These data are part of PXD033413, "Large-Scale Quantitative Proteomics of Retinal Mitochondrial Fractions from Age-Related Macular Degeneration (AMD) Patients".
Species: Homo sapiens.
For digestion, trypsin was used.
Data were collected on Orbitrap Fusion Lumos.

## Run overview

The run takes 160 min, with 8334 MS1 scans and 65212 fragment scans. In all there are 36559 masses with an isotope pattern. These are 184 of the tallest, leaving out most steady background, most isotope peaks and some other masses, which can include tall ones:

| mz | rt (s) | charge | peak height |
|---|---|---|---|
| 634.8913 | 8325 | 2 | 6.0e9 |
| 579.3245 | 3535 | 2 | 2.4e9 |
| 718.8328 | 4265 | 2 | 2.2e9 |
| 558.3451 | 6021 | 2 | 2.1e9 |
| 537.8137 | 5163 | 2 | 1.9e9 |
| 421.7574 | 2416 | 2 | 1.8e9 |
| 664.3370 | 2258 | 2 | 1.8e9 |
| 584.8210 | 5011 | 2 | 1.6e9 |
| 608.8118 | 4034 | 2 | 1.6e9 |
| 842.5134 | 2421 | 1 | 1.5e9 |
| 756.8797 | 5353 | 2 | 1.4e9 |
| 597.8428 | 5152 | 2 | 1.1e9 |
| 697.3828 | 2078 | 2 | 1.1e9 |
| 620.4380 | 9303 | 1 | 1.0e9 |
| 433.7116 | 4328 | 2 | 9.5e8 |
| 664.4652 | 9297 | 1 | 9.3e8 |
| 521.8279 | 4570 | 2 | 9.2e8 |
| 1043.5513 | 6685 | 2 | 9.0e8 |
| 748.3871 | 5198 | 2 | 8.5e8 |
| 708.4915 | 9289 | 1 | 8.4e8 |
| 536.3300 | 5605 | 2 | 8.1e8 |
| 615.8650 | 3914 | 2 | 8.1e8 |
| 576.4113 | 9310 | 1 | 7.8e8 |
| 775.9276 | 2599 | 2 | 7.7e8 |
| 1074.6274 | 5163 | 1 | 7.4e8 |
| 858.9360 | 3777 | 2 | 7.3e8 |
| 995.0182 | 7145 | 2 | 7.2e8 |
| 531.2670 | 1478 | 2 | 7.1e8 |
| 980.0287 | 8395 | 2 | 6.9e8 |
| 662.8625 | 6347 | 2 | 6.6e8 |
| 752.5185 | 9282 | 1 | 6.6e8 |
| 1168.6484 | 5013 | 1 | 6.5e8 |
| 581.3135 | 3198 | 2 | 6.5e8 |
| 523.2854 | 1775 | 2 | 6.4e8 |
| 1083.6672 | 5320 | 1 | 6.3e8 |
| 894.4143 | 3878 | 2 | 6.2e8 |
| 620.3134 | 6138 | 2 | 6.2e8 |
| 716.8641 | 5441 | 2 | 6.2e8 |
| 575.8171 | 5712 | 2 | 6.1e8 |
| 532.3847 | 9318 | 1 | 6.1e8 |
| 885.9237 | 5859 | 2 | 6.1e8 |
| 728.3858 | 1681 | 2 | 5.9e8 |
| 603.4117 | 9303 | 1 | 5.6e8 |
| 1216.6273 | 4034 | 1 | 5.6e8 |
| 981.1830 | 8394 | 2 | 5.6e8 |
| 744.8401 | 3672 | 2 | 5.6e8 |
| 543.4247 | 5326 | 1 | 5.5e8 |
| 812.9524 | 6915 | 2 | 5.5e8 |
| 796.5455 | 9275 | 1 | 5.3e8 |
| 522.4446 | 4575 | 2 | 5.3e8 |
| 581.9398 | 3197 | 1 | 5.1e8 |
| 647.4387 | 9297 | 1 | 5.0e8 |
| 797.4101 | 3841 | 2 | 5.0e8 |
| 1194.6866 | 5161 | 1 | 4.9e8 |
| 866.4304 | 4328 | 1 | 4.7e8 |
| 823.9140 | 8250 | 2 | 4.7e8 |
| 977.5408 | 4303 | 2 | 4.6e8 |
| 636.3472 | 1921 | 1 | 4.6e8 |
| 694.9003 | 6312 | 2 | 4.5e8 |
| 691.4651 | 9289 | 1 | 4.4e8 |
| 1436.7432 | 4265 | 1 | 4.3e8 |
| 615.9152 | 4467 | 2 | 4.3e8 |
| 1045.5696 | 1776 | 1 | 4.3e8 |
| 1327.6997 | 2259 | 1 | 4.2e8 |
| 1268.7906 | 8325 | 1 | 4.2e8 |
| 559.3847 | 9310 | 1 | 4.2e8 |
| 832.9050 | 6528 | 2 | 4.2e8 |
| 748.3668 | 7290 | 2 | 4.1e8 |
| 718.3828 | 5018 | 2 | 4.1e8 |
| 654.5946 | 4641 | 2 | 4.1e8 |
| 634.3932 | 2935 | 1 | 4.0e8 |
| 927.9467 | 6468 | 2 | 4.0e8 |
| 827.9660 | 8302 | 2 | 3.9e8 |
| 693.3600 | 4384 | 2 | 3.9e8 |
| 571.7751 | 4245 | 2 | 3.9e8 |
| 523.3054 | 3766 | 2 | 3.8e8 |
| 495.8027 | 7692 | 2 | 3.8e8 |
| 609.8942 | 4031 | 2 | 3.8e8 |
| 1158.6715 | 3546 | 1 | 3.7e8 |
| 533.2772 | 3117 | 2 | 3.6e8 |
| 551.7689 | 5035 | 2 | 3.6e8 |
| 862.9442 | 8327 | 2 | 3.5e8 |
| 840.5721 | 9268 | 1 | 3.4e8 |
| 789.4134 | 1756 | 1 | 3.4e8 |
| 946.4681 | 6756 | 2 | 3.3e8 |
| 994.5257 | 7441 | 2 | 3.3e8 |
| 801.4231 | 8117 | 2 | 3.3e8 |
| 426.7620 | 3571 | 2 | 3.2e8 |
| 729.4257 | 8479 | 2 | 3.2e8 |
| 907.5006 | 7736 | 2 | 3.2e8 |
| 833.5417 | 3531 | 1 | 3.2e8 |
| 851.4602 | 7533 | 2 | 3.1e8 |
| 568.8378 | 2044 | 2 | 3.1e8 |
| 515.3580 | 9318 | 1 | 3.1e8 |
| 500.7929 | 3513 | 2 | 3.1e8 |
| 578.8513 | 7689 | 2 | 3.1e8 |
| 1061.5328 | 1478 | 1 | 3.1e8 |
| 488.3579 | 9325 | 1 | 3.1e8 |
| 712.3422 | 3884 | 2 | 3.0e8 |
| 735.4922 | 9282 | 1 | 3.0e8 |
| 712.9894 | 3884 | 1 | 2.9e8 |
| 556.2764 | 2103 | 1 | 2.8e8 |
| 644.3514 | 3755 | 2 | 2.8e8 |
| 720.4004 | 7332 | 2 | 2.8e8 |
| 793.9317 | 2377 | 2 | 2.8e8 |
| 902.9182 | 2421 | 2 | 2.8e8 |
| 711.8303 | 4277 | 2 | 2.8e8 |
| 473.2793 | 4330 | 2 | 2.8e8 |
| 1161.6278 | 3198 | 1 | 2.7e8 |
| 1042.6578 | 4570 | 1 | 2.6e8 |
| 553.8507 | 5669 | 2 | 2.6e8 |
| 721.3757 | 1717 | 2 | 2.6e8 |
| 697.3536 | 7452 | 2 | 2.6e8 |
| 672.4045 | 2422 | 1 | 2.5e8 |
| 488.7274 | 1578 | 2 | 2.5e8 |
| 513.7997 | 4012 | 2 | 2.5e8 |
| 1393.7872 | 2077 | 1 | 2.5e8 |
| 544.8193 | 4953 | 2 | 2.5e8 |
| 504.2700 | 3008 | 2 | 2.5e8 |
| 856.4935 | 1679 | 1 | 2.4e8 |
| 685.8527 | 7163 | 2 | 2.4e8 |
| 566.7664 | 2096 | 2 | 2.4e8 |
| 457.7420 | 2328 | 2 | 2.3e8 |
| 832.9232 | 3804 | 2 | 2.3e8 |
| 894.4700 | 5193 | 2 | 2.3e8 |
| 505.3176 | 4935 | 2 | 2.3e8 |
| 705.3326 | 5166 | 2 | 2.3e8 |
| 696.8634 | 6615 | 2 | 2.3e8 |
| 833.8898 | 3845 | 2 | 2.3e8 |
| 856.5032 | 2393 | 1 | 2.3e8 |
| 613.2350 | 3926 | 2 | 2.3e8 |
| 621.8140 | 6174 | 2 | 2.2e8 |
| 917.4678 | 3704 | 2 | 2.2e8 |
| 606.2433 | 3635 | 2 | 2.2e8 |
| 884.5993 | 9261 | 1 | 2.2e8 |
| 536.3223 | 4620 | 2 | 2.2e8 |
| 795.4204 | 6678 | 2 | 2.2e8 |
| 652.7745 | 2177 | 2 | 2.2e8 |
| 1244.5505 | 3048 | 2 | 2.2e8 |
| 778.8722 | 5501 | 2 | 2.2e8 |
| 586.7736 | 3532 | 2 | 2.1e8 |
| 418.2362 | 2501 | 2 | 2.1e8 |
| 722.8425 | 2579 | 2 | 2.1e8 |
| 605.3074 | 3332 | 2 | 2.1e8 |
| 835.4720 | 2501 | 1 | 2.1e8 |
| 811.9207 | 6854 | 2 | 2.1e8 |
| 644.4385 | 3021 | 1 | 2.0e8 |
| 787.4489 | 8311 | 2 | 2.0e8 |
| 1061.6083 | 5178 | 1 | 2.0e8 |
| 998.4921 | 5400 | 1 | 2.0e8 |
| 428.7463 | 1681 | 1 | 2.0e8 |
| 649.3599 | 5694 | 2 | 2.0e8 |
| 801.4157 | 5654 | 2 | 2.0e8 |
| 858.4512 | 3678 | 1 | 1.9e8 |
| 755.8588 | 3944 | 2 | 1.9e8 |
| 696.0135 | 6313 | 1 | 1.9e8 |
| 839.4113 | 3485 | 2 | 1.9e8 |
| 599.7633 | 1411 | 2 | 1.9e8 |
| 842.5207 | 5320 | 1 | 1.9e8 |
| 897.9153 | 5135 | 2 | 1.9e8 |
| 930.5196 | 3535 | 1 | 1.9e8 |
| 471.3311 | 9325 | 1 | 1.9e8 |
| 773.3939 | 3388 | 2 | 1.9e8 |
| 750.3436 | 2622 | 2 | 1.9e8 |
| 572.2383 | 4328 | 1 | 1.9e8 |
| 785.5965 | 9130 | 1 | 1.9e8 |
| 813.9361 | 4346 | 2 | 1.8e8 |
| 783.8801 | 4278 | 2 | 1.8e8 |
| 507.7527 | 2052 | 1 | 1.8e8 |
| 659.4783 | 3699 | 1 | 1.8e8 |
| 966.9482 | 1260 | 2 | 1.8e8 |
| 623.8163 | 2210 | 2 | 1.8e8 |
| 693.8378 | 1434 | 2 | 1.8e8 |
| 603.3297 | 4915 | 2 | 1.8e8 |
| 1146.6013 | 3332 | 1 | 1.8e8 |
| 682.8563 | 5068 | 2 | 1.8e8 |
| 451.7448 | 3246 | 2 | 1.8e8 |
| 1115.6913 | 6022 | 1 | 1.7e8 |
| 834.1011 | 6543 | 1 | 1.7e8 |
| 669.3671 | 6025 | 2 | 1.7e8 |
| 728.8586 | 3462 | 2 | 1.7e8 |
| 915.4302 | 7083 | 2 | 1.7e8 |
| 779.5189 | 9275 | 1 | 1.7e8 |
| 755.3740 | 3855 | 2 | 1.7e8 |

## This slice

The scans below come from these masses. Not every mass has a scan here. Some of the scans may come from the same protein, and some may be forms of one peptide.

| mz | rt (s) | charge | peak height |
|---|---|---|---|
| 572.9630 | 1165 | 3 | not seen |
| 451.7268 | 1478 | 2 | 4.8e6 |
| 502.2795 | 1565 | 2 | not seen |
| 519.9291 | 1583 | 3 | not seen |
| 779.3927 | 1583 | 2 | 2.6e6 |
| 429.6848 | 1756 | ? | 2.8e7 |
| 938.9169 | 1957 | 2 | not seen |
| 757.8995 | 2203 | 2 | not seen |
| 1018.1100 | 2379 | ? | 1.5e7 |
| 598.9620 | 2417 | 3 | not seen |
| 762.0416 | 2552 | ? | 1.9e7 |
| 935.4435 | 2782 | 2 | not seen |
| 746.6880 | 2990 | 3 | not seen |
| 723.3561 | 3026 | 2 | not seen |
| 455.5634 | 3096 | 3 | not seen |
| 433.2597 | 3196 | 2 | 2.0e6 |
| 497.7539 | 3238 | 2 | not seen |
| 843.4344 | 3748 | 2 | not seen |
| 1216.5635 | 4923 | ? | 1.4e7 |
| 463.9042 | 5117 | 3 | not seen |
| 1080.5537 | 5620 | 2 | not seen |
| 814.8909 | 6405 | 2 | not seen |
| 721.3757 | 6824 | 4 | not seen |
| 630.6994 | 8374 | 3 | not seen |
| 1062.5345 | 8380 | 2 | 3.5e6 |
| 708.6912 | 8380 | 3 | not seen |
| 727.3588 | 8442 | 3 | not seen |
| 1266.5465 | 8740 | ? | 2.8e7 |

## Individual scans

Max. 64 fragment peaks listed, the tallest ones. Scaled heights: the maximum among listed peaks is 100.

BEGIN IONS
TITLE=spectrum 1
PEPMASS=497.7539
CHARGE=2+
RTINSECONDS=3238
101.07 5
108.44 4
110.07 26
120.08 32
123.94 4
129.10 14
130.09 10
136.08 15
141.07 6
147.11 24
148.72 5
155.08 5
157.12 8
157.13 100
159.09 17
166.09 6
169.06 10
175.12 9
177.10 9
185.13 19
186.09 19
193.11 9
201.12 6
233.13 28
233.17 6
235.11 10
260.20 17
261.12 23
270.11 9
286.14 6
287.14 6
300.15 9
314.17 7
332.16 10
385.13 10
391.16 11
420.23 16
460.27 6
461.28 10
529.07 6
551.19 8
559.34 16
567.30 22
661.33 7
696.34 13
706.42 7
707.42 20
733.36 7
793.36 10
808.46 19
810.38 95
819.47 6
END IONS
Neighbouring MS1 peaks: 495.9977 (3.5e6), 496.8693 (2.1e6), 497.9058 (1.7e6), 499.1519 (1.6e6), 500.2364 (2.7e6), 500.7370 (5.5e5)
Fragment annotation: 147.11 -> y1+ +K | 260.20 -> y2+ +L | 420.23 -> y3+ +C[+57.0215] | 567.30 -> y4+ +F | 696.34 -> y5+ +E | 810.38 -> y6+ +N | 185.13 -> b2+ +AI | 129.10 -> y1-H2O+ | 130.09 -> y1-NH3+ | 793.36 -> y6-NH3+ | 157.13 -> a2+ | 391.16 -> int NEF | 120.08 -> imm(F)
Best match: AINEFC[+57.0215]LK
ID confidence: 0.99
Protein: Proton-coupled zinc antiporter SLC30A9, mitochondrial (SLC30A9, Q6PML9)

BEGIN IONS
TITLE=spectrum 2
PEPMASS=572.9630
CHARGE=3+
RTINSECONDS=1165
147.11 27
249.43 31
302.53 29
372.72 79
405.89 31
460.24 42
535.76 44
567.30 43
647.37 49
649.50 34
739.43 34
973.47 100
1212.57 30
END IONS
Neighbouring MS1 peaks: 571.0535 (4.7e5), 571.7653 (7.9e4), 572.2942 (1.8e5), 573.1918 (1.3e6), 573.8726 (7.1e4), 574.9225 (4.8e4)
Fragment annotation: 147.11 -> y1+ +K | 973.47 -> y10+ | 535.76 -> y11++ +P | 647.37 -> b6+ | 372.72 -> b7++ +P
Best match: KRHPAGPPGEAQEGSAK
ID confidence: 0.60
Protein: LLGL scribble cell polarity complex component 2 (LLGL2, Q6P1M3), if the peptide is right

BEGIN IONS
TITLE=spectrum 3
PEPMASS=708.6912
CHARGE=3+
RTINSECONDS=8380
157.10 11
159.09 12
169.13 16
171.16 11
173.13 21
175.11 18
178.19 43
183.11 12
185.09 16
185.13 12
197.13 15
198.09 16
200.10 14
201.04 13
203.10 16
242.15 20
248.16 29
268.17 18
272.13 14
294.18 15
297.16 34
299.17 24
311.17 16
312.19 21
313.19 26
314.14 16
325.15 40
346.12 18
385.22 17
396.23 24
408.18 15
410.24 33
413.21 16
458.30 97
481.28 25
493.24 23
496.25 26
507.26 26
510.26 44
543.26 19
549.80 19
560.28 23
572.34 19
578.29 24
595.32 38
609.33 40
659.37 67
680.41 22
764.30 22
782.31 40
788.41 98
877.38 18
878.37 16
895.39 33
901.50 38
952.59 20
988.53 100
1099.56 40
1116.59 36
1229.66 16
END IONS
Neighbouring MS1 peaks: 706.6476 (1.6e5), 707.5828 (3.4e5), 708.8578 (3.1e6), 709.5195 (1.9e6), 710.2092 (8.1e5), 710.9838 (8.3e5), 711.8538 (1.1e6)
Fragment annotation: 248.16 -> y2+ +TK | 458.30 -> y4+ +PL | 572.34 -> y5+ +N | 659.37 -> y6+ +S | 788.41 -> y7+ +E | 901.50 -> y8+ +L | 988.53 -> y9+ +S | 1116.59 -> y10+ +Q | 1229.66 -> y11+ +I | 203.10 -> b2+ +TT | 782.31 -> b7+ | 895.39 -> b8+ +L | 1099.56 -> y10-NH3+ | 549.80 -> y10-H2O++ | 185.09 -> b2-H2O+ | 272.13 -> b3-H2O+ | 764.30 -> b7-H2O+ | 877.38 -> b8-H2O+ | 878.37 -> b8-NH3+ | 175.11 -> a2+ | 185.13 -> int AL | 242.15 -> int IQ | 294.18 -> int PLT-H2O | 299.17 -> int NAL | 312.19 -> int PLT | 346.12 -> int C[+57.0215]NA
Best match: TTSFC[+57.0215]NALIQSLESNPLTK
ID confidence: 0.99
Protein: Retinal-specific phospholipid-transporting ATPase ABCA4 (ABCA4, P78363)

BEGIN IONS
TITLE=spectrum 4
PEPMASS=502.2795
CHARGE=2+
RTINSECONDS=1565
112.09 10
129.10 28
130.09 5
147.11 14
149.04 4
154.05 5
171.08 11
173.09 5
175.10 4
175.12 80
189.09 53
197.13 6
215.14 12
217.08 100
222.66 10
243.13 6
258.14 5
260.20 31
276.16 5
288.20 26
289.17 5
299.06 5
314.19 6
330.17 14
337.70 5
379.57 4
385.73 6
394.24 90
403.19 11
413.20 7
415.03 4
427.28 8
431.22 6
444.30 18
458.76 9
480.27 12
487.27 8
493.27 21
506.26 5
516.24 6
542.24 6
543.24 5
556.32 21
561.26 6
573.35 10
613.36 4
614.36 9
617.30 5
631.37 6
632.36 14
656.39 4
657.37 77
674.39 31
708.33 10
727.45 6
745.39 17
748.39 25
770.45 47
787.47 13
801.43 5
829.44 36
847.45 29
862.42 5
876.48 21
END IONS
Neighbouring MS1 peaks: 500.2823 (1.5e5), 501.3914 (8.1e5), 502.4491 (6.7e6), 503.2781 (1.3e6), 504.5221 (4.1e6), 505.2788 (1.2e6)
Fragment annotation: 175.12 -> y1+ +R | 444.30 -> y3+ +LR | 573.35 -> y4+ +E | 674.39 -> y5+ +T | 337.70 -> y5++ | 787.47 -> y6+ +I | 394.24 -> y6++ | 458.76 -> y7++ +E | 217.08 -> b2+ +SE | 330.17 -> b3+ +I | 431.22 -> b4+ +T | 829.44 -> b7+ +ELR | 314.19 -> y2-NH3+ | 427.28 -> y3-NH3+ | 556.32 -> y4-NH3+ | 657.37 -> y5-NH3+ | 770.45 -> y6-NH3+ | 385.73 -> y6-NH3++ | 413.20 -> b4-H2O+ | 542.24 -> b5-H2O+ | 189.09 -> a2+ | 493.27 -> precursor-H2O++ | 197.13 -> int IT-H2O | 215.14 -> int IT | 243.13 -> int EI | 112.09 -> imm(R-NH3)
Best match: SEITELRR
ID confidence: 0.99
Protein: Keratin, type I cytoskeletal 10 (KRT10, P13645) (or a close relative), a common contaminant

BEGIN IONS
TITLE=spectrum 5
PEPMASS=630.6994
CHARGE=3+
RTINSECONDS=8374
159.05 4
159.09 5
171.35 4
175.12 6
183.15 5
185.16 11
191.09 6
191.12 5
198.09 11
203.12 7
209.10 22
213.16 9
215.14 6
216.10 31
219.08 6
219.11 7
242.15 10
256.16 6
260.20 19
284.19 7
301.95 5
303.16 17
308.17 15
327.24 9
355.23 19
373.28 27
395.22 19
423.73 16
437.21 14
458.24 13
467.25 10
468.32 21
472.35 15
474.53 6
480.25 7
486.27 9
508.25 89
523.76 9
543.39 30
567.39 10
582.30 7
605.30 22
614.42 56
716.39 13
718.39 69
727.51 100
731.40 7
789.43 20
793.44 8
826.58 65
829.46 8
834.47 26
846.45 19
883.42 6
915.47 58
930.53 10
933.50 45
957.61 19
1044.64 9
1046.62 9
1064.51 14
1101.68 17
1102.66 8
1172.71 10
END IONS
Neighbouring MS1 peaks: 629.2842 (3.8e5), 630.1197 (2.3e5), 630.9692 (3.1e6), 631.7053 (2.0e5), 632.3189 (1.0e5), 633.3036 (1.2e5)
Fragment annotation: 260.20 -> y2+ +LK | 373.28 -> y3+ +L | 472.35 -> y4+ +V | 543.39 -> y5+ +A | 614.42 -> y6+ +A | 727.51 -> y7+ +L | 826.58 -> y8+ +V | 957.61 -> y9+ +M | 1044.64 -> y10+ +S | 1101.68 -> y11+ +G | 1172.71 -> y12+ +A | 209.10 -> b2+ +AH | 308.17 -> b3+ +V | 437.21 -> b4+ +E | 219.11 -> b4++ | 508.25 -> b5+ +A | 605.30 -> b6+ +P | 303.16 -> b6++ | 718.39 -> b7+ +I | 789.43 -> b8+ +A | 395.22 -> b8++ | 846.45 -> b9+ +G | 423.73 -> b9++ | 467.25 -> b10++ +S | 1064.51 -> b11+ +M | 582.30 -> b12++ +V | 915.47 -> b10-H2O+ | 458.24 -> b10-H2O++ | 523.76 -> b11-H2O++ | 185.16 -> int VL-CO | 191.09 -> int SM-CO | 198.09 -> int AGS-H2O | 213.16 -> int VL | 216.10 -> int AGS | 219.08 -> int SM | 242.15 -> int IAG | 256.16 -> int LAA | 284.19 -> int VLA | 355.23 -> int VLAA
Best match: AHVEAPIAGSMVLAAVLLK
ID confidence: 0.99
Protein: NADH-ubiquinone oxidoreductase chain 4 (MT-ND4, P03905)

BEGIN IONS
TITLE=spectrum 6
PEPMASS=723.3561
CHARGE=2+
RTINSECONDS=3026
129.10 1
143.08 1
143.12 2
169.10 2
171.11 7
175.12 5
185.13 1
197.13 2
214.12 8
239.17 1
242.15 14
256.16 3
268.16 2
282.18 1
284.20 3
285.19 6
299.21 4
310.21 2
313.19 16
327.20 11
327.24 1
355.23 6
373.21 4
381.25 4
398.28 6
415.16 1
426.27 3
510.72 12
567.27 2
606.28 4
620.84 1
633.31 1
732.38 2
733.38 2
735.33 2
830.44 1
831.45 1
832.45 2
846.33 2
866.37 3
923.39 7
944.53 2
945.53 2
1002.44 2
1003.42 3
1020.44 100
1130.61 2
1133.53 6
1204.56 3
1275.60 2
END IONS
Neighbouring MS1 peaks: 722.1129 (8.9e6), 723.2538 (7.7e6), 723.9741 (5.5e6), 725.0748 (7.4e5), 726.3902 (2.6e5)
Fragment annotation: 175.12 -> y1+ +R | 606.28 -> y5+ | 735.33 -> y6+ +E | 866.37 -> y7+ +M | 923.39 -> y8+ +G | 1020.44 -> y9+ +P | 510.72 -> y9++ | 1133.53 -> y10+ +L | 567.27 -> y10++ | 1204.56 -> y11+ +A | 1275.60 -> y12+ +A | 171.11 -> b2+ +VA | 242.15 -> b3+ +A | 313.19 -> b4+ +A | 426.27 -> b5+ +L | 1002.44 -> y9-H2O+ | 1003.42 -> y9-NH3+ | 143.12 -> a2+ | 285.19 -> a4+ | 398.28 -> a5+ | 143.08 -> int AA | 185.13 -> int AL | 214.12 -> int AAA | 256.16 -> int AAL | 268.16 -> int LPG | 282.18 -> int ALP | 327.20 -> int AAAL | 415.16 -> int PGME
Best match: VAAALPGMESTQDR
ID confidence: 0.99
Protein: Ras-related protein Rab-6A (RAB6A, P20340)

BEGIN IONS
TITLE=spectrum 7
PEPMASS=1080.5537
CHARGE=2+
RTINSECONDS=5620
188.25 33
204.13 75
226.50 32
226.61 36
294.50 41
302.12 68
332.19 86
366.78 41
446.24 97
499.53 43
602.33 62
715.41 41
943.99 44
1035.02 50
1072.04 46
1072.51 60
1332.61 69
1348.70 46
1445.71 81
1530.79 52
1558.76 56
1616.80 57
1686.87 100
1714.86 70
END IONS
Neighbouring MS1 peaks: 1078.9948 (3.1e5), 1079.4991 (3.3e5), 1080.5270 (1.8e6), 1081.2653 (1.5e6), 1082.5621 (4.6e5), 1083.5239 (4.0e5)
Fragment annotation: 204.13 -> y2+ +GK | 332.19 -> y4+ +GA | 446.24 -> y5+ +N | 602.33 -> y7+ +GV | 715.41 -> y8+ +L | 943.99 -> y19++ | 1332.61 -> b12+ | 1445.71 -> b13+ +L | 1558.76 -> b14+ +L | 1714.86 -> b16+ +GV | 1530.79 -> a14+ | 1686.87 -> a16+ | 1072.04 -> precursor-NH3++
Best match: LC[+57.0215]VGVRPGEC[+57.0215]FGLLGVNGAGK
ID confidence: 0.90
Protein: Retinal-specific phospholipid-transporting ATPase ABCA4 (ABCA4, P78363)

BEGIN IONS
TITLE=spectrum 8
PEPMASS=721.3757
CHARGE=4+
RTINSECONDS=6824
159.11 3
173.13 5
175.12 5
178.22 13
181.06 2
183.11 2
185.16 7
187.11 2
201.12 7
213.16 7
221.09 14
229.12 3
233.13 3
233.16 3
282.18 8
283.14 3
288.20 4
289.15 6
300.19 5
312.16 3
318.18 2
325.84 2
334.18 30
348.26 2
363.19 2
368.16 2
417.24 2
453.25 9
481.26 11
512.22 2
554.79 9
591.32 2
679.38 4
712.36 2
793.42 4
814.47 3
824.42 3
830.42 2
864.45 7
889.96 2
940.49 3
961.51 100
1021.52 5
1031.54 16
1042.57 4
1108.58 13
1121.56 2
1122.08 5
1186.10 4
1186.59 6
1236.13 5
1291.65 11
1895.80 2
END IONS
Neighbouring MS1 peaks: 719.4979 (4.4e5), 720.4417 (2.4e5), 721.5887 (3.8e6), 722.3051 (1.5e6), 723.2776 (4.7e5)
Fragment annotation: 175.12 -> y1+ +R | 288.20 -> y2+ +I | 417.24 -> y3+ +E | 213.16 -> b2+ +IV | 961.51 -> b9+ | 481.26 -> b9++ | 1108.58 -> b10+ +M[+15.9949] | 554.79 -> b10++ | 824.42 -> b15++ | 185.16 -> a2+
Best match: IVRSHGVQ[-17.0265]TM[+15.9949]VVLNNLEPNTTYEIR
ID confidence: 0.20
Next best: IVRSHGVQTM[+15.9949]VVLN[-17.0265]NLEPNTTYEIR (0.05); IVRSHGVQTM[+15.9949]VVLNN[-17.0265]LEPNTTYEIR (0.05)
Protein: Neural cell adhesion molecule 2 (NCAM2, O15394), if the peptide is right

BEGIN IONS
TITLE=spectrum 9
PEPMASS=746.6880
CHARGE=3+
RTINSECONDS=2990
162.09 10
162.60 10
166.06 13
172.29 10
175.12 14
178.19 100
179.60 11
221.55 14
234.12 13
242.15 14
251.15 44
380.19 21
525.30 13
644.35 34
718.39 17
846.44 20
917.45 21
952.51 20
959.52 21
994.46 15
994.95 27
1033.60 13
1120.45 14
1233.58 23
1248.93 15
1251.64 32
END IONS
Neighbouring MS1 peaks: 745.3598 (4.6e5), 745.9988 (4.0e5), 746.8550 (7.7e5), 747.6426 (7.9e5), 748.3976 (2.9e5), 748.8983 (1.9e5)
Fragment annotation: 175.12 -> y1+ +R | 644.35 -> y5+ | 1233.58 -> y10+ | 994.46 -> y17++ | 251.15 -> b2+ +IH | 380.19 -> b3+ +E
Best match: IHEISC[+57.0215]GAHSTQC[+57.0215]IPVSWR
ID confidence: 0.90
Protein: Very low-density lipoprotein receptor (VLDLR, P98155)

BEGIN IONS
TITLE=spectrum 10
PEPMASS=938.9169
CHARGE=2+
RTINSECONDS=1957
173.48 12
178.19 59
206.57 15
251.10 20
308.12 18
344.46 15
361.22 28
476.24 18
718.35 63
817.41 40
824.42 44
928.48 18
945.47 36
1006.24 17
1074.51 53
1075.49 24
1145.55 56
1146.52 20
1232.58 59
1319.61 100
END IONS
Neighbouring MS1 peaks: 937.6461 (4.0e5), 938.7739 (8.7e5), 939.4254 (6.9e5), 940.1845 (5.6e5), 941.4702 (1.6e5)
Fragment annotation: 361.22 -> y3+ +VSR | 476.24 -> y4+ +D | 718.35 -> y6+ +NQ | 817.41 -> y7+ +V | 945.47 -> y8+ +Q | 1074.51 -> y9+ +E | 1145.55 -> y10+ +A | 1232.58 -> y11+ +S | 1319.61 -> y12+ +S | 251.10 -> b2+ +YS | 308.12 -> int SGY
Best match: YSSGYSSAEQVNQDVSR
ID confidence: 0.99
Protein: Protein FAM219B (FAM219B, Q5XKK7)

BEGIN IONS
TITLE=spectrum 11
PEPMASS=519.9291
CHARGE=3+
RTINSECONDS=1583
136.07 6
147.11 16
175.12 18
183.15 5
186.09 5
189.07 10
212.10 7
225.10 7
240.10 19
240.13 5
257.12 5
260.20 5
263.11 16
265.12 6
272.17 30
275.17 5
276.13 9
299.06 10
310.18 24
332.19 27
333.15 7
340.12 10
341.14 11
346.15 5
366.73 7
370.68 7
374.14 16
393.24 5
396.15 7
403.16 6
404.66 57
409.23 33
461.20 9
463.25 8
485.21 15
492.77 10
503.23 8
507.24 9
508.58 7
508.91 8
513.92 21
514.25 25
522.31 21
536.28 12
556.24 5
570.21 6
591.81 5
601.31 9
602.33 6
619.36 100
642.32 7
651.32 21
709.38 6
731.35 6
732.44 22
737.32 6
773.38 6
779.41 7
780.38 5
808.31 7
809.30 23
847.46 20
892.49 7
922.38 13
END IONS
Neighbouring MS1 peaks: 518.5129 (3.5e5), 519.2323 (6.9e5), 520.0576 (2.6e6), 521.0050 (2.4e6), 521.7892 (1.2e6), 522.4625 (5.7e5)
Fragment annotation: 175.12 -> y1+ +R | 272.17 -> y2+ +P | 409.23 -> y3+ +H | 522.31 -> y4+ +L | 619.36 -> y5+ +P | 310.18 -> y5++ | 732.44 -> y6+ +L | 366.73 -> y6++ | 847.46 -> y7+ +D | 492.77 -> y8++ +H | 536.28 -> y9++ +S | 651.32 -> y11++ +TE | 257.12 -> b2+ +QQ | 602.33 -> y5-NH3+ | 642.32 -> y11-H2O++ | 240.10 -> b2-NH3+ | 341.14 -> b3-NH3+ | 808.31 -> b7-H2O+ | 809.30 -> b7-NH3+ | 404.66 -> b7-H2O++ | 922.38 -> b8-NH3+ | 461.20 -> b8-H2O++ | 513.92 -> precursor-H2O+++ | 514.25 -> precursor-NH3+++ | 225.10 -> int SH | 340.12 -> int SHD
Best match: QQTESHDLPLHPR
ID confidence: 0.99
Protein: Retinal-specific phospholipid-transporting ATPase ABCA4 (ABCA4, P78363)

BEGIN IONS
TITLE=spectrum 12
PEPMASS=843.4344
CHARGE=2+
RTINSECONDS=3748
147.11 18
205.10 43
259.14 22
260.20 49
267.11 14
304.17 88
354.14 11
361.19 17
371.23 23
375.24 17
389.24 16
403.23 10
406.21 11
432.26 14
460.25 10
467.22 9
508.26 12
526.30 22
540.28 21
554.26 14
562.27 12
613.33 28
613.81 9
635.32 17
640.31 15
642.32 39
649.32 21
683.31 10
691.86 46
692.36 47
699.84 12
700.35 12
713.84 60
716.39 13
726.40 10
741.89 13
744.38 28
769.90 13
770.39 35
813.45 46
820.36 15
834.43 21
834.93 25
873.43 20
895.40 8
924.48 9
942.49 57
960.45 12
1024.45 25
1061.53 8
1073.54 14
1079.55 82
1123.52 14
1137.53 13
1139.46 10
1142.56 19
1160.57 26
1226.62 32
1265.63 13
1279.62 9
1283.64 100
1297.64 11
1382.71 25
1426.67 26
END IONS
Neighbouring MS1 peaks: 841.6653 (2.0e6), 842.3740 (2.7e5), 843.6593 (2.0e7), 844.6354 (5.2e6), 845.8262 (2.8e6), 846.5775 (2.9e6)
Fragment annotation: 147.11 -> y1+ +K | 260.20 -> y2+ +L | 389.24 -> y3+ +E | 526.30 -> y4+ +H | 613.33 -> y5+ +S | 813.45 -> y7+ +SL | 942.49 -> y8+ +E | 1079.55 -> y9+ +H | 540.28 -> y9++ | 1226.62 -> y10+ +F | 613.81 -> y10++ | 1283.64 -> y11+ +G | 642.32 -> y11++ | 1382.71 -> y12+ +V | 691.86 -> y12++ | 769.90 -> y14++ +GV | 205.10 -> b2+ +FG | 304.17 -> b3+ +V | 403.23 -> b4+ +V | 460.25 -> b5+ +G | 744.38 -> b7+ +FH | 873.43 -> b8+ +E | 960.45 -> b9+ +S | 1073.54 -> b10+ +L | 1160.57 -> b11+ +S | 1297.64 -> b12+ +H | 649.32 -> b12++ | 1426.67 -> b13+ +E | 713.84 -> b13++ | 371.23 -> y3-H2O+ | 924.48 -> y8-H2O+ | 1061.53 -> y9-H2O+ | 1265.63 -> y11-H2O+ | 1142.56 -> b11-H2O+ | 1279.62 -> b12-H2O+ | 640.31 -> b12-H2O++ | 375.24 -> a4+ | 432.26 -> a5+ | 716.39 -> a7+ | 834.43 -> precursor-H2O++ | 267.11 -> int HE | 354.14 -> int HES | 467.22 -> int HESL | 692.36 -> y12++ iso1 | 834.93 -> precursor-H2O++ iso1
Best match: FGVVGFHESLSHELK
ID confidence: 0.99
Protein: Retinol dehydrogenase 10 (RDH10, Q8IZV5)

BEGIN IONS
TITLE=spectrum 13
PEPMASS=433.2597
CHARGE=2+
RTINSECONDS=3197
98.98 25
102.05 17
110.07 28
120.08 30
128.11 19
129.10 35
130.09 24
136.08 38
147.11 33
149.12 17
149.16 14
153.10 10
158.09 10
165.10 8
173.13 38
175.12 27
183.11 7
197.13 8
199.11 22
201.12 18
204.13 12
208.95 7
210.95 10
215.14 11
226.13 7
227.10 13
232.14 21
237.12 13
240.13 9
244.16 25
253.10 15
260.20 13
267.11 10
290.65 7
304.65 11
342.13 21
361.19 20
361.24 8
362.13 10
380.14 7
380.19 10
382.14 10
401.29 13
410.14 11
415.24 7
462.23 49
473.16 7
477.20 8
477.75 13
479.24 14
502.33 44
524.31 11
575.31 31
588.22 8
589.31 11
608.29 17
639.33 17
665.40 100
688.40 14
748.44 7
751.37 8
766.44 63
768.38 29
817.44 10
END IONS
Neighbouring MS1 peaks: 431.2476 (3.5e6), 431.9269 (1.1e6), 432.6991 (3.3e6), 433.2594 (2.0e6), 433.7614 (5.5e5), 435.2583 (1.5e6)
Fragment annotation: 175.12 -> y1+ +R | 401.29 -> y3+ +LL | 502.33 -> y4+ +T | 665.40 -> y5+ +Y | 766.44 -> y6+ +T | 201.12 -> b2+ +VT | 158.09 -> y1-NH3+ | 748.44 -> y6-H2O+ | 183.11 -> b2-H2O+ | 173.13 -> a2+ | 136.08 -> imm(Y)
Best match: VTYTLLR
ID confidence: 0.99
Protein: Electrogenic sodium bicarbonate cotransporter 1 (SLC4A4, Q9Y6R1)

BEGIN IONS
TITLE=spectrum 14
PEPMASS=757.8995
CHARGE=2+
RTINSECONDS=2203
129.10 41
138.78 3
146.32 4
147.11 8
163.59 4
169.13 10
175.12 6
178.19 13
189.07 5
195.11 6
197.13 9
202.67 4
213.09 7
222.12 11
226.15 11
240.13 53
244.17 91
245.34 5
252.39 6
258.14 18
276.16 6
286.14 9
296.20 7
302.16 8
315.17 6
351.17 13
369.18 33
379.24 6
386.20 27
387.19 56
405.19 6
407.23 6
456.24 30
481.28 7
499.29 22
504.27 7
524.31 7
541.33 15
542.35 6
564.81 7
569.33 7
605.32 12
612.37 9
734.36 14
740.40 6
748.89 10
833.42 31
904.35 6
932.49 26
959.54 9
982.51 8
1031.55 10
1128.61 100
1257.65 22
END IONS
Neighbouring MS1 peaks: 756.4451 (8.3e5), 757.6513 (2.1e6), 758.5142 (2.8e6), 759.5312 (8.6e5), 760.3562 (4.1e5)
Fragment annotation: 147.11 -> y1+ +K | 276.16 -> y2+ +E | 405.19 -> y3+ +E | 504.27 -> y4+ +V | 605.32 -> y5+ +T | 734.36 -> y6+ +E | 833.42 -> y7+ +V | 932.49 -> y8+ +V | 1031.55 -> y9+ +V | 1128.61 -> y10+ +P | 564.81 -> y10++ | 1257.65 -> y11+ +E | 258.14 -> b2+ +EK | 387.19 -> b3+ +E | 129.10 -> y1-H2O+ | 240.13 -> b2-H2O+ | 369.18 -> b3-H2O+ | 748.89 -> precursor-H2O++ | 169.13 -> int PV-CO | 197.13 -> int PV
Best match: EKEPVVVETVEEK
ID confidence: 0.99
Protein: Large ribosomal subunit protein mL50 (MRPL50, Q8N5N7)

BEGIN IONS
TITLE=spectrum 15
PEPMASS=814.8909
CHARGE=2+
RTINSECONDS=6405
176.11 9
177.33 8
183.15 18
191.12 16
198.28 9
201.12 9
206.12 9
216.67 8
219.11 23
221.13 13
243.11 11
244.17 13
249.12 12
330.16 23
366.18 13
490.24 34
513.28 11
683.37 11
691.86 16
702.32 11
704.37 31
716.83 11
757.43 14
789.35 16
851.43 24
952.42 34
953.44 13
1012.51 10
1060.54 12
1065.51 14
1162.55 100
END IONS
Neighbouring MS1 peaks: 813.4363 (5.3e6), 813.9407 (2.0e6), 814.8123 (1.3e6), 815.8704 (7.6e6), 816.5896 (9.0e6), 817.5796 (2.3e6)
Fragment annotation: 490.24 -> y4+ | 702.32 -> y6+ +PD | 789.35 -> y7+ +S | 952.42 -> y8+ +Y | 1065.51 -> y9+ +I | 1162.55 -> y10+ +P | 219.11 -> b2+ +FA | 366.18 -> b3+ +F | 191.12 -> a2+ | 221.13 -> int FT-CO | 249.12 -> int FT
Best match: FAFTPIYSPDMPSR
ID confidence: 0.99
Protein: E3 ubiquitin-protein ligase MARCHF6 (MARCHF6, O60337)

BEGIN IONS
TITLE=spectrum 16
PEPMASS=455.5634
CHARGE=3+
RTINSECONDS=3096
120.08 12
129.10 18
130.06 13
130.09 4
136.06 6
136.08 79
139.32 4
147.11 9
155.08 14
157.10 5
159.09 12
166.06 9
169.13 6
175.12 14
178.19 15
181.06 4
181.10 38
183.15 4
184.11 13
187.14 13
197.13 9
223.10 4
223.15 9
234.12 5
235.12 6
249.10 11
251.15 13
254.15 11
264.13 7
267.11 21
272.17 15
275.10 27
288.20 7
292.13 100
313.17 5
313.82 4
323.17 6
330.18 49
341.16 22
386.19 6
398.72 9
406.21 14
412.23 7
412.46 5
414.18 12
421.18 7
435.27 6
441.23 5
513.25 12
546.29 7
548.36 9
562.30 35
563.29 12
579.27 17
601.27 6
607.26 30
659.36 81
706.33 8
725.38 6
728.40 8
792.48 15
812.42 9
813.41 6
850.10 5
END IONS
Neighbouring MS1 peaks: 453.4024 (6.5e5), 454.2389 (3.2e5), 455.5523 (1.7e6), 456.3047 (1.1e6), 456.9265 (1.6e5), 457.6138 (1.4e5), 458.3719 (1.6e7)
Fragment annotation: 147.11 -> y1+ +K | 406.21 -> y3+ +C[+57.0215]V | 562.30 -> y5+ +GV | 659.36 -> y6+ +P | 330.18 -> y6++ | 267.11 -> b2+ +EH | 421.18 -> b4+ +PG | 607.26 -> b5+ +W | 706.33 -> b6+ +V | 129.10 -> y1-H2O+ | 130.09 -> y1-NH3+ | 249.10 -> b2-H2O+ | 579.27 -> a5+ | 254.15 -> int VPG | 341.16 -> int PGW | 414.18 -> int PGVC[+57.0215] | 513.25 -> int PGVC[+57.0215]V | 159.09 -> imm(W)
Best match: EHPGWVPGVC[+57.0215]VK
ID confidence: 0.99
Protein: Retinal-specific phospholipid-transporting ATPase ABCA4 (ABCA4, P78363)

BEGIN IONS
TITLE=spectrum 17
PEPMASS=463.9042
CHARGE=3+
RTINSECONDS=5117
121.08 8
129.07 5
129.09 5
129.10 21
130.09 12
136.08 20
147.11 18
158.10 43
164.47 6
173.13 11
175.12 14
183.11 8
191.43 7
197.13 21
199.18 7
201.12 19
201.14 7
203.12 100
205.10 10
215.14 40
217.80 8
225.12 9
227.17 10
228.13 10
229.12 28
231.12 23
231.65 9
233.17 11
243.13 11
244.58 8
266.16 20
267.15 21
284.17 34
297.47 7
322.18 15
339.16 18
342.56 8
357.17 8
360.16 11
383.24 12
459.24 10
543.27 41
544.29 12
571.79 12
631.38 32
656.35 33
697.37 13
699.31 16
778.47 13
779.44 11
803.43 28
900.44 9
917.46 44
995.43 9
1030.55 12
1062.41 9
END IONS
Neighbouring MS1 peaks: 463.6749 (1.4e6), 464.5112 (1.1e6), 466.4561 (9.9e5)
Fragment annotation: 147.11 -> y1+ +K | 284.17 -> y2+ +H | 383.24 -> y3+ +V | 543.27 -> y4+ +C[+57.0215] | 656.35 -> y5+ +L | 803.43 -> y6+ +F | 917.46 -> y7+ +N | 459.24 -> y7++ | 1030.55 -> y8+ +I | 231.12 -> b2+ +MV | 360.16 -> b3+ +E | 129.10 -> y1-H2O+ | 130.09 -> y1-NH3+ | 266.16 -> y2-H2O+ | 267.15 -> y2-NH3+ | 900.44 -> y7-NH3+ | 571.79 -> y9-NH3++ | 203.12 -> a2+ | 201.12 -> int VE-CO | 215.14 -> int EI-CO | 225.12 -> int EI-H2O | 228.13 -> int IN | 229.12 -> int VE | 243.13 -> int EI
Best match: MVEINFLC[+57.0215]VHK
ID confidence: 0.99
Protein: Glycylpeptide N-tetradecanoyltransferase 1 (NMT1, P30419) (or a close relative)

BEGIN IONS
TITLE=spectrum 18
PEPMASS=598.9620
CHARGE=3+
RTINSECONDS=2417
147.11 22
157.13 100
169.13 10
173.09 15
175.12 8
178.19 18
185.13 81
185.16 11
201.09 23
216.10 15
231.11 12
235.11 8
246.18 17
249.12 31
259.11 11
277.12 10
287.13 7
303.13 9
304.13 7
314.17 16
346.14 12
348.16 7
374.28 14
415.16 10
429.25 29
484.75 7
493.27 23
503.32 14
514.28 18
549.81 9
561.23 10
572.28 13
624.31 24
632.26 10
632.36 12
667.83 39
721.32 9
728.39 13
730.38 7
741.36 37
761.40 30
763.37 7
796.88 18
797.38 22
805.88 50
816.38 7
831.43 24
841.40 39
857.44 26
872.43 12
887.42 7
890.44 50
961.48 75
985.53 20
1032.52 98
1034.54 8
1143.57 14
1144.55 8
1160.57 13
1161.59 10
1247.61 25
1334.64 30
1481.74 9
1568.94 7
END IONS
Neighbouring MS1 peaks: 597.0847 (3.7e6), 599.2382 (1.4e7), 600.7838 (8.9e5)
Fragment annotation: 147.11 -> y1+ +K | 246.18 -> y2+ +V | 374.28 -> y3+ +K | 503.32 -> y4+ +E | 632.36 -> y5+ +E | 761.40 -> y6+ +E | 890.44 -> y7+ +E | 961.48 -> y8+ +A | 1032.52 -> y9+ +A | 1160.57 -> y10+ +Q | 1247.61 -> y11+ +S | 624.31 -> y11++ | 1334.64 -> y12+ +S | 667.83 -> y12++ | 741.36 -> y13++ +F | 805.88 -> y14++ +E | 841.40 -> y15++ +A | 185.13 -> b2+ +LA | 314.17 -> b3+ +E | 763.37 -> b7+ | 872.43 -> y7-H2O+ | 572.28 -> y10-NH3++ | 796.88 -> y14-H2O++ | 887.42 -> b9-H2O+ | 157.13 -> a2+ | 173.09 -> int AE-CO | 201.09 -> int AE | 216.10 -> int SQ | 235.11 -> int FS | 249.12 -> int EF-CO | 259.11 -> int EF-H2O | 277.12 -> int EF | 287.13 -> int SQA | 303.13 -> int SSQ | 348.16 -> int AEF | 797.38 -> y14-H2O++ iso1
Best match: LAEFSSQAAEEEEKVK
ID confidence: 0.99
Protein: Myosin-14 (MYH14, Q7Z406)

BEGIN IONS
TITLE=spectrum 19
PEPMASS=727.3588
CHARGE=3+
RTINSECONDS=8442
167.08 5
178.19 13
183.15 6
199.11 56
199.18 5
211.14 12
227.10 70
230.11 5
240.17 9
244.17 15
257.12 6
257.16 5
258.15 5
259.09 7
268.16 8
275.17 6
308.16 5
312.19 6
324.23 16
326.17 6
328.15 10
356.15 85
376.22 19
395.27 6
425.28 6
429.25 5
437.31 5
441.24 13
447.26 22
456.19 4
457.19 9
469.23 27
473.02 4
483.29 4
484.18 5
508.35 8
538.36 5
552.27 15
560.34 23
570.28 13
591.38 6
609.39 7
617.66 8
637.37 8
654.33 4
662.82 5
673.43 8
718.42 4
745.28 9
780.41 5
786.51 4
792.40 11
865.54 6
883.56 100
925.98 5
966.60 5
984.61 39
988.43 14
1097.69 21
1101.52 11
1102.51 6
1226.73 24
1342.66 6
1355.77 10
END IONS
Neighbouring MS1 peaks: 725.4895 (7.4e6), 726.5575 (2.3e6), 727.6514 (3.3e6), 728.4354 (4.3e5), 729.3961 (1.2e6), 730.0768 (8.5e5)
Fragment annotation: 244.17 -> y2+ +PK | 654.33 -> y5+ +C[+57.0215]HL | 988.43 -> y8+ +SC[+57.0215]S | 1101.52 -> y9+ +L | 1342.66 -> y11+ +QL | 792.40 -> y13++ +IQ | 925.98 -> y16++ +PGI | 617.66 -> y16+++ | 484.18 -> b5+ | 662.82 -> y11-H2O++ | 456.19 -> a5+
Best match: [-17.0265]-QMSPGIIQQLLSC[+57.0215]SC[+57.0215]HLPK
ID confidence: 0.90
Protein: Zinc transporter ZIP12 (SLC39A12, Q504Y0)

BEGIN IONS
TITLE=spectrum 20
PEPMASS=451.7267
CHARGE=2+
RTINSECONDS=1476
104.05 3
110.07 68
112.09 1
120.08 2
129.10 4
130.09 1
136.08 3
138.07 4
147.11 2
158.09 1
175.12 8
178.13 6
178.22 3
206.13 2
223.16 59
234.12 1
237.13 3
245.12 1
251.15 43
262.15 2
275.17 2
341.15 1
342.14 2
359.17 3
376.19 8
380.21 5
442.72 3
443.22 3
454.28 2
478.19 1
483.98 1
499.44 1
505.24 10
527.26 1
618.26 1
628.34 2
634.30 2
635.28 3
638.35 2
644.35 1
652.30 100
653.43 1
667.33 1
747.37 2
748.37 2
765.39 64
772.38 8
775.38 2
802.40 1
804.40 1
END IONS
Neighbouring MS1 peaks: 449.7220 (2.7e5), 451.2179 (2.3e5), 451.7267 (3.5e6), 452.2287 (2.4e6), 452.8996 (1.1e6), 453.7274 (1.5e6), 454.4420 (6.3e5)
Fragment annotation: 175.12 -> y1+ +R | 262.15 -> y2+ +S | 376.19 -> y3+ +N | 505.24 -> y4+ +E | 652.30 -> y5+ +F | 765.39 -> y6+ +L | 251.15 -> b2+ +HL | 527.26 -> b4+ +FE | 158.09 -> y1-NH3+ | 245.12 -> y2-NH3+ | 359.17 -> y3-NH3+ | 634.30 -> y5-H2O+ | 635.28 -> y5-NH3+ | 747.37 -> y6-H2O+ | 380.21 -> b3-H2O+ | 223.16 -> a2+ | 442.72 -> precursor-H2O++ | 478.19 -> int FENS | 110.07 -> imm(H) | 112.09 -> imm(R-NH3) | 120.08 -> imm(F)
Best match: HLFENSR
ID confidence: 0.99
Protein: Outer mitochondrial transmembrane helix translocase (ATAD1, Q8NBU5)

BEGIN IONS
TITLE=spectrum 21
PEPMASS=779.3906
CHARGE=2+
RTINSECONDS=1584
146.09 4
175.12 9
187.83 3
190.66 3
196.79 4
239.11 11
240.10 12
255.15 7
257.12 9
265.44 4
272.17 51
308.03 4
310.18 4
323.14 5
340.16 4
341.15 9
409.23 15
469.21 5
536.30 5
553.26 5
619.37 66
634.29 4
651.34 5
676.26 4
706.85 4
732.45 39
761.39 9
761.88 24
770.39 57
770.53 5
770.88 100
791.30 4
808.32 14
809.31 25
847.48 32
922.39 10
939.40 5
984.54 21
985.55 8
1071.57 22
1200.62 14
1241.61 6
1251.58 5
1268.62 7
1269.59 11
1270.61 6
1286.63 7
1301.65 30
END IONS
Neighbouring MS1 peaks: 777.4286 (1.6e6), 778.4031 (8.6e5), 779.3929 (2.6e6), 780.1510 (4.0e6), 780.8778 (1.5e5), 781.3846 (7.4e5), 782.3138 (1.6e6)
Same neutral mass as scan 11, at another charge and at about the same time. The peaks in common include scan 11's b2+, y1+, y2+, y3+, y5+, y6+, y7+ and y11++.
Fragment annotation: 175.12 -> y1+ +R | 272.17 -> y2+ +P | 409.23 -> y3+ +H | 619.37 -> y5+ +PL | 732.45 -> y6+ +L | 847.48 -> y7+ +D | 984.54 -> y8+ +H | 1071.57 -> y9+ +S | 1200.62 -> y10+ +E | 1301.65 -> y11+ +T | 651.34 -> y11++ | 257.12 -> b2+ +QQ | 939.40 -> b8+ | 1286.63 -> b11+ +PLH | 255.15 -> y2-NH3+ | 706.85 -> y12-NH3++ | 239.11 -> b2-H2O+ | 240.10 -> b2-NH3+ | 340.16 -> b3-H2O+ | 341.15 -> b3-NH3+ | 469.21 -> b4-H2O+ | 808.32 -> b7-H2O+ | 809.31 -> b7-NH3+ | 922.39 -> b8-NH3+ | 1268.62 -> b11-H2O+ | 1269.59 -> b11-NH3+ | 770.39 -> precursor-H2O++ | 770.88 -> precursor-NH3++
Best match: QQTESHDLPLHPR
ID confidence: 0.99
Protein: Retinal-specific phospholipid-transporting ATPase ABCA4 (ABCA4, P78363)

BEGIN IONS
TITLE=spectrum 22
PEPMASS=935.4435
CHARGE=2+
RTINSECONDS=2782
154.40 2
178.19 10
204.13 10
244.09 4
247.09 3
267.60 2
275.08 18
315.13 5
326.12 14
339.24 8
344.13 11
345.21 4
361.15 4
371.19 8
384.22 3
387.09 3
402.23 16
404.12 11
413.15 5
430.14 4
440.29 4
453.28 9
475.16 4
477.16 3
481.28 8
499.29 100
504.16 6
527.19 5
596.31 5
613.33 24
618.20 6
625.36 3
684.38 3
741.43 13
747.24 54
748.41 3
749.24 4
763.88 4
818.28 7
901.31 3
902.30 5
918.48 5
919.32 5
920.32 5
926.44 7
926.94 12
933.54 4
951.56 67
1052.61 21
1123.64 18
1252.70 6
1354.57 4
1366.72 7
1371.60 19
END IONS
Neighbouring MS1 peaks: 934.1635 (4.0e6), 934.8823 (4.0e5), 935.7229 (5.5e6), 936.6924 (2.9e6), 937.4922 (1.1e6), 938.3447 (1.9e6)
Fragment annotation: 204.13 -> y2+ +GK | 402.23 -> y4+ +PT | 499.29 -> y5+ +P | 613.33 -> y6+ +N | 741.43 -> y7+ +K | 951.56 -> y9+ +PI | 1052.61 -> y10+ +T | 1123.64 -> y11+ +A | 1252.70 -> y12+ +E | 1366.72 -> y13+ +N | 763.88 -> y14++ +C[+57.0215] | 344.13 -> b3+ +C[+39.9949]TV | 504.16 -> b4+ +C[+57.0215] | 618.20 -> b5+ +N | 747.24 -> b6+ +E | 818.28 -> b7+ +A | 919.32 -> b8+ +T | 1371.60 -> b12+ | 384.22 -> y4-H2O+ | 481.28 -> y5-H2O+ | 596.31 -> y6-NH3+ | 933.54 -> y9-H2O+ | 326.12 -> b3-H2O+ | 901.31 -> b8-H2O+ | 902.30 -> b8-NH3+ | 1354.57 -> b12-NH3+ | 926.44 -> precursor-H2O++ | 926.94 -> precursor-NH3++ | 244.09 -> int NE | 247.09 -> int C[+57.0215]N-CO | 275.08 -> int C[+57.0215]N | 315.13 -> int NEA | 339.24 -> int PIK | 361.15 -> int TVC[+57.0215] | 404.12 -> int C[+57.0215]NE | 440.29 -> int TPIK | 453.28 -> int PIKN | 475.16 -> int C[+57.0215]NEA | 920.32 -> b8+ iso1
Best match: C[+39.9949]TVC[+57.0215]NEATPIKNPPTGK
ID confidence: 0.70
Protein: Type 2 phosphatidylinositol 4,5-bisphosphate 4-phosphatase (PIP4P2, Q8N4L2), if the peptide is right

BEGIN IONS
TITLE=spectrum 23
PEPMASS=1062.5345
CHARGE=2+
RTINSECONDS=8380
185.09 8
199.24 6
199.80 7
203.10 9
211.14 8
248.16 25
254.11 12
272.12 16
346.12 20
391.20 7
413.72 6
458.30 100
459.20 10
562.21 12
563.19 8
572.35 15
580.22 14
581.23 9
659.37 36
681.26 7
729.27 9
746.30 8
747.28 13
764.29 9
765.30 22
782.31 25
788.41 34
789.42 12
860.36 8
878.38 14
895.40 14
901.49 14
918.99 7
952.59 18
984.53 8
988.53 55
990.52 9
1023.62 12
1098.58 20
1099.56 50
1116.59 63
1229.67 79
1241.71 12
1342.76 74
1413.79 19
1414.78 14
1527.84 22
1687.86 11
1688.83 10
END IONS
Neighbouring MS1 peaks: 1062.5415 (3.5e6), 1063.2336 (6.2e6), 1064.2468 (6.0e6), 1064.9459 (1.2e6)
Same neutral mass as scan 3, in a different charge state and at about the same time. The peaks in common include that scan's y4+, y5+, y6+, y7+, y8+, y9+, y10+ and y11+.
Fragment annotation: 248.16 -> y2+ +TK | 458.30 -> y4+ +PL | 572.35 -> y5+ +N | 659.37 -> y6+ +S | 788.41 -> y7+ +E | 901.49 -> y8+ +L | 988.53 -> y9+ +S | 1116.59 -> y10+ +Q | 1229.67 -> y11+ +I | 1342.76 -> y12+ +L | 1413.79 -> y13+ +A | 1527.84 -> y14+ +N | 1687.86 -> y15+ +C[+57.0215] | 203.10 -> b2+ +TT | 782.31 -> b7+ | 895.40 -> b8+ +L | 1098.58 -> y10-H2O+ | 1099.56 -> y10-NH3+ | 185.09 -> b2-H2O+ | 272.12 -> b3-H2O+ | 765.30 -> b7-NH3+ | 878.38 -> b8-NH3+ | 211.14 -> int PL | 346.12 -> int C[+57.0215]NA | 459.20 -> int C[+57.0215]NAL
Best match: TTSFC[+57.0215]NALIQSLESNPLTK
ID confidence: 0.99
Protein: Retinal-specific phospholipid-transporting ATPase ABCA4 (ABCA4, P78363)

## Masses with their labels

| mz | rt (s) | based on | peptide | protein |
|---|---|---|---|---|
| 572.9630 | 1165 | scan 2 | KRHPAGPPGEAQEGSAK (uncertain) | LLGL2, if the peptide is right |
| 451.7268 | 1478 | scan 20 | HLFENSR | ATAD1 |
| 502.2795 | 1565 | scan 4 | SEITELRR | KRT10 (or a close relative), a contaminant |
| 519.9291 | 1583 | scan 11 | QQTESHDLPLHPR | ABCA4 |
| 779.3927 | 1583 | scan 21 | QQTESHDLPLHPR | ABCA4 |
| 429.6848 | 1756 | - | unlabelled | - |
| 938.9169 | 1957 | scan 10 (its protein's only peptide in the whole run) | YSSGYSSAEQVNQDVSR | FAM219B (rests on one peptide) |
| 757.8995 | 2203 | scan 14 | EKEPVVVETVEEK | MRPL50 |
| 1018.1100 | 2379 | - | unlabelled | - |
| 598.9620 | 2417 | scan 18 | LAEFSSQAAEEEEKVK | MYH14 |
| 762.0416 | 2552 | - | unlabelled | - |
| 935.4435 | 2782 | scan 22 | C[+39.9949]TVC[+57.0215]NEATPIKNPPTGK (uncertain) | PIP4P2, if the peptide is right |
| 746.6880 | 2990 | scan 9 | IHEISC[+57.0215]GAHSTQC[+57.0215]IPVSWR | VLDLR |
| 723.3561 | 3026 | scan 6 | VAAALPGMESTQDR | RAB6A |
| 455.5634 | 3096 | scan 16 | EHPGWVPGVC[+57.0215]VK | ABCA4 |
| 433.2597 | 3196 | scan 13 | VTYTLLR | SLC4A4 |
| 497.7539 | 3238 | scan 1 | AINEFC[+57.0215]LK | SLC30A9 |
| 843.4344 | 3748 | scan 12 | FGVVGFHESLSHELK | RDH10 |
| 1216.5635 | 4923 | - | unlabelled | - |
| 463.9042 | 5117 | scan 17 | MVEINFLC[+57.0215]VHK | NMT1 (or a close relative) |
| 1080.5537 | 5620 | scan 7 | LC[+57.0215]VGVRPGEC[+57.0215]FGLLGVNGAGK | ABCA4 |
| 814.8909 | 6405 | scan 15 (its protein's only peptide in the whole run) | FAFTPIYSPDMPSR | MARCHF6 (rests on one peptide) |
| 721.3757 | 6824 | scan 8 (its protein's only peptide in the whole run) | IVRSHGVQ[-17.0265]TM[+15.9949]VVLNNLEPNTTYEIR (only a guess) | NCAM2, if the peptide is right (rests on one peptide) |
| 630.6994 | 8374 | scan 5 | AHVEAPIAGSMVLAAVLLK | MT-ND4 |
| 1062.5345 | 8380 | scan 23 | TTSFC[+57.0215]NALIQSLESNPLTK | ABCA4 |
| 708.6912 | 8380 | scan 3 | TTSFC[+57.0215]NALIQSLESNPLTK | ABCA4 |
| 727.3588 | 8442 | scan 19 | [-17.0265]-QMSPGIIQQLLSC[+57.0215]SC[+57.0215]HLPK | SLC39A12 |
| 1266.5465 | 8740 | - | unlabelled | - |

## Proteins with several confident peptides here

- Scans 3, 7, 11, 16, 21 and 23: 4 peptides of Retinal-specific phospholipid-transporting ATPase ABCA4 (ABCA4, P78363). These scans cover residues 366-384, 921-932, 1958-1978 and 2251-2263 of its 2273 residues.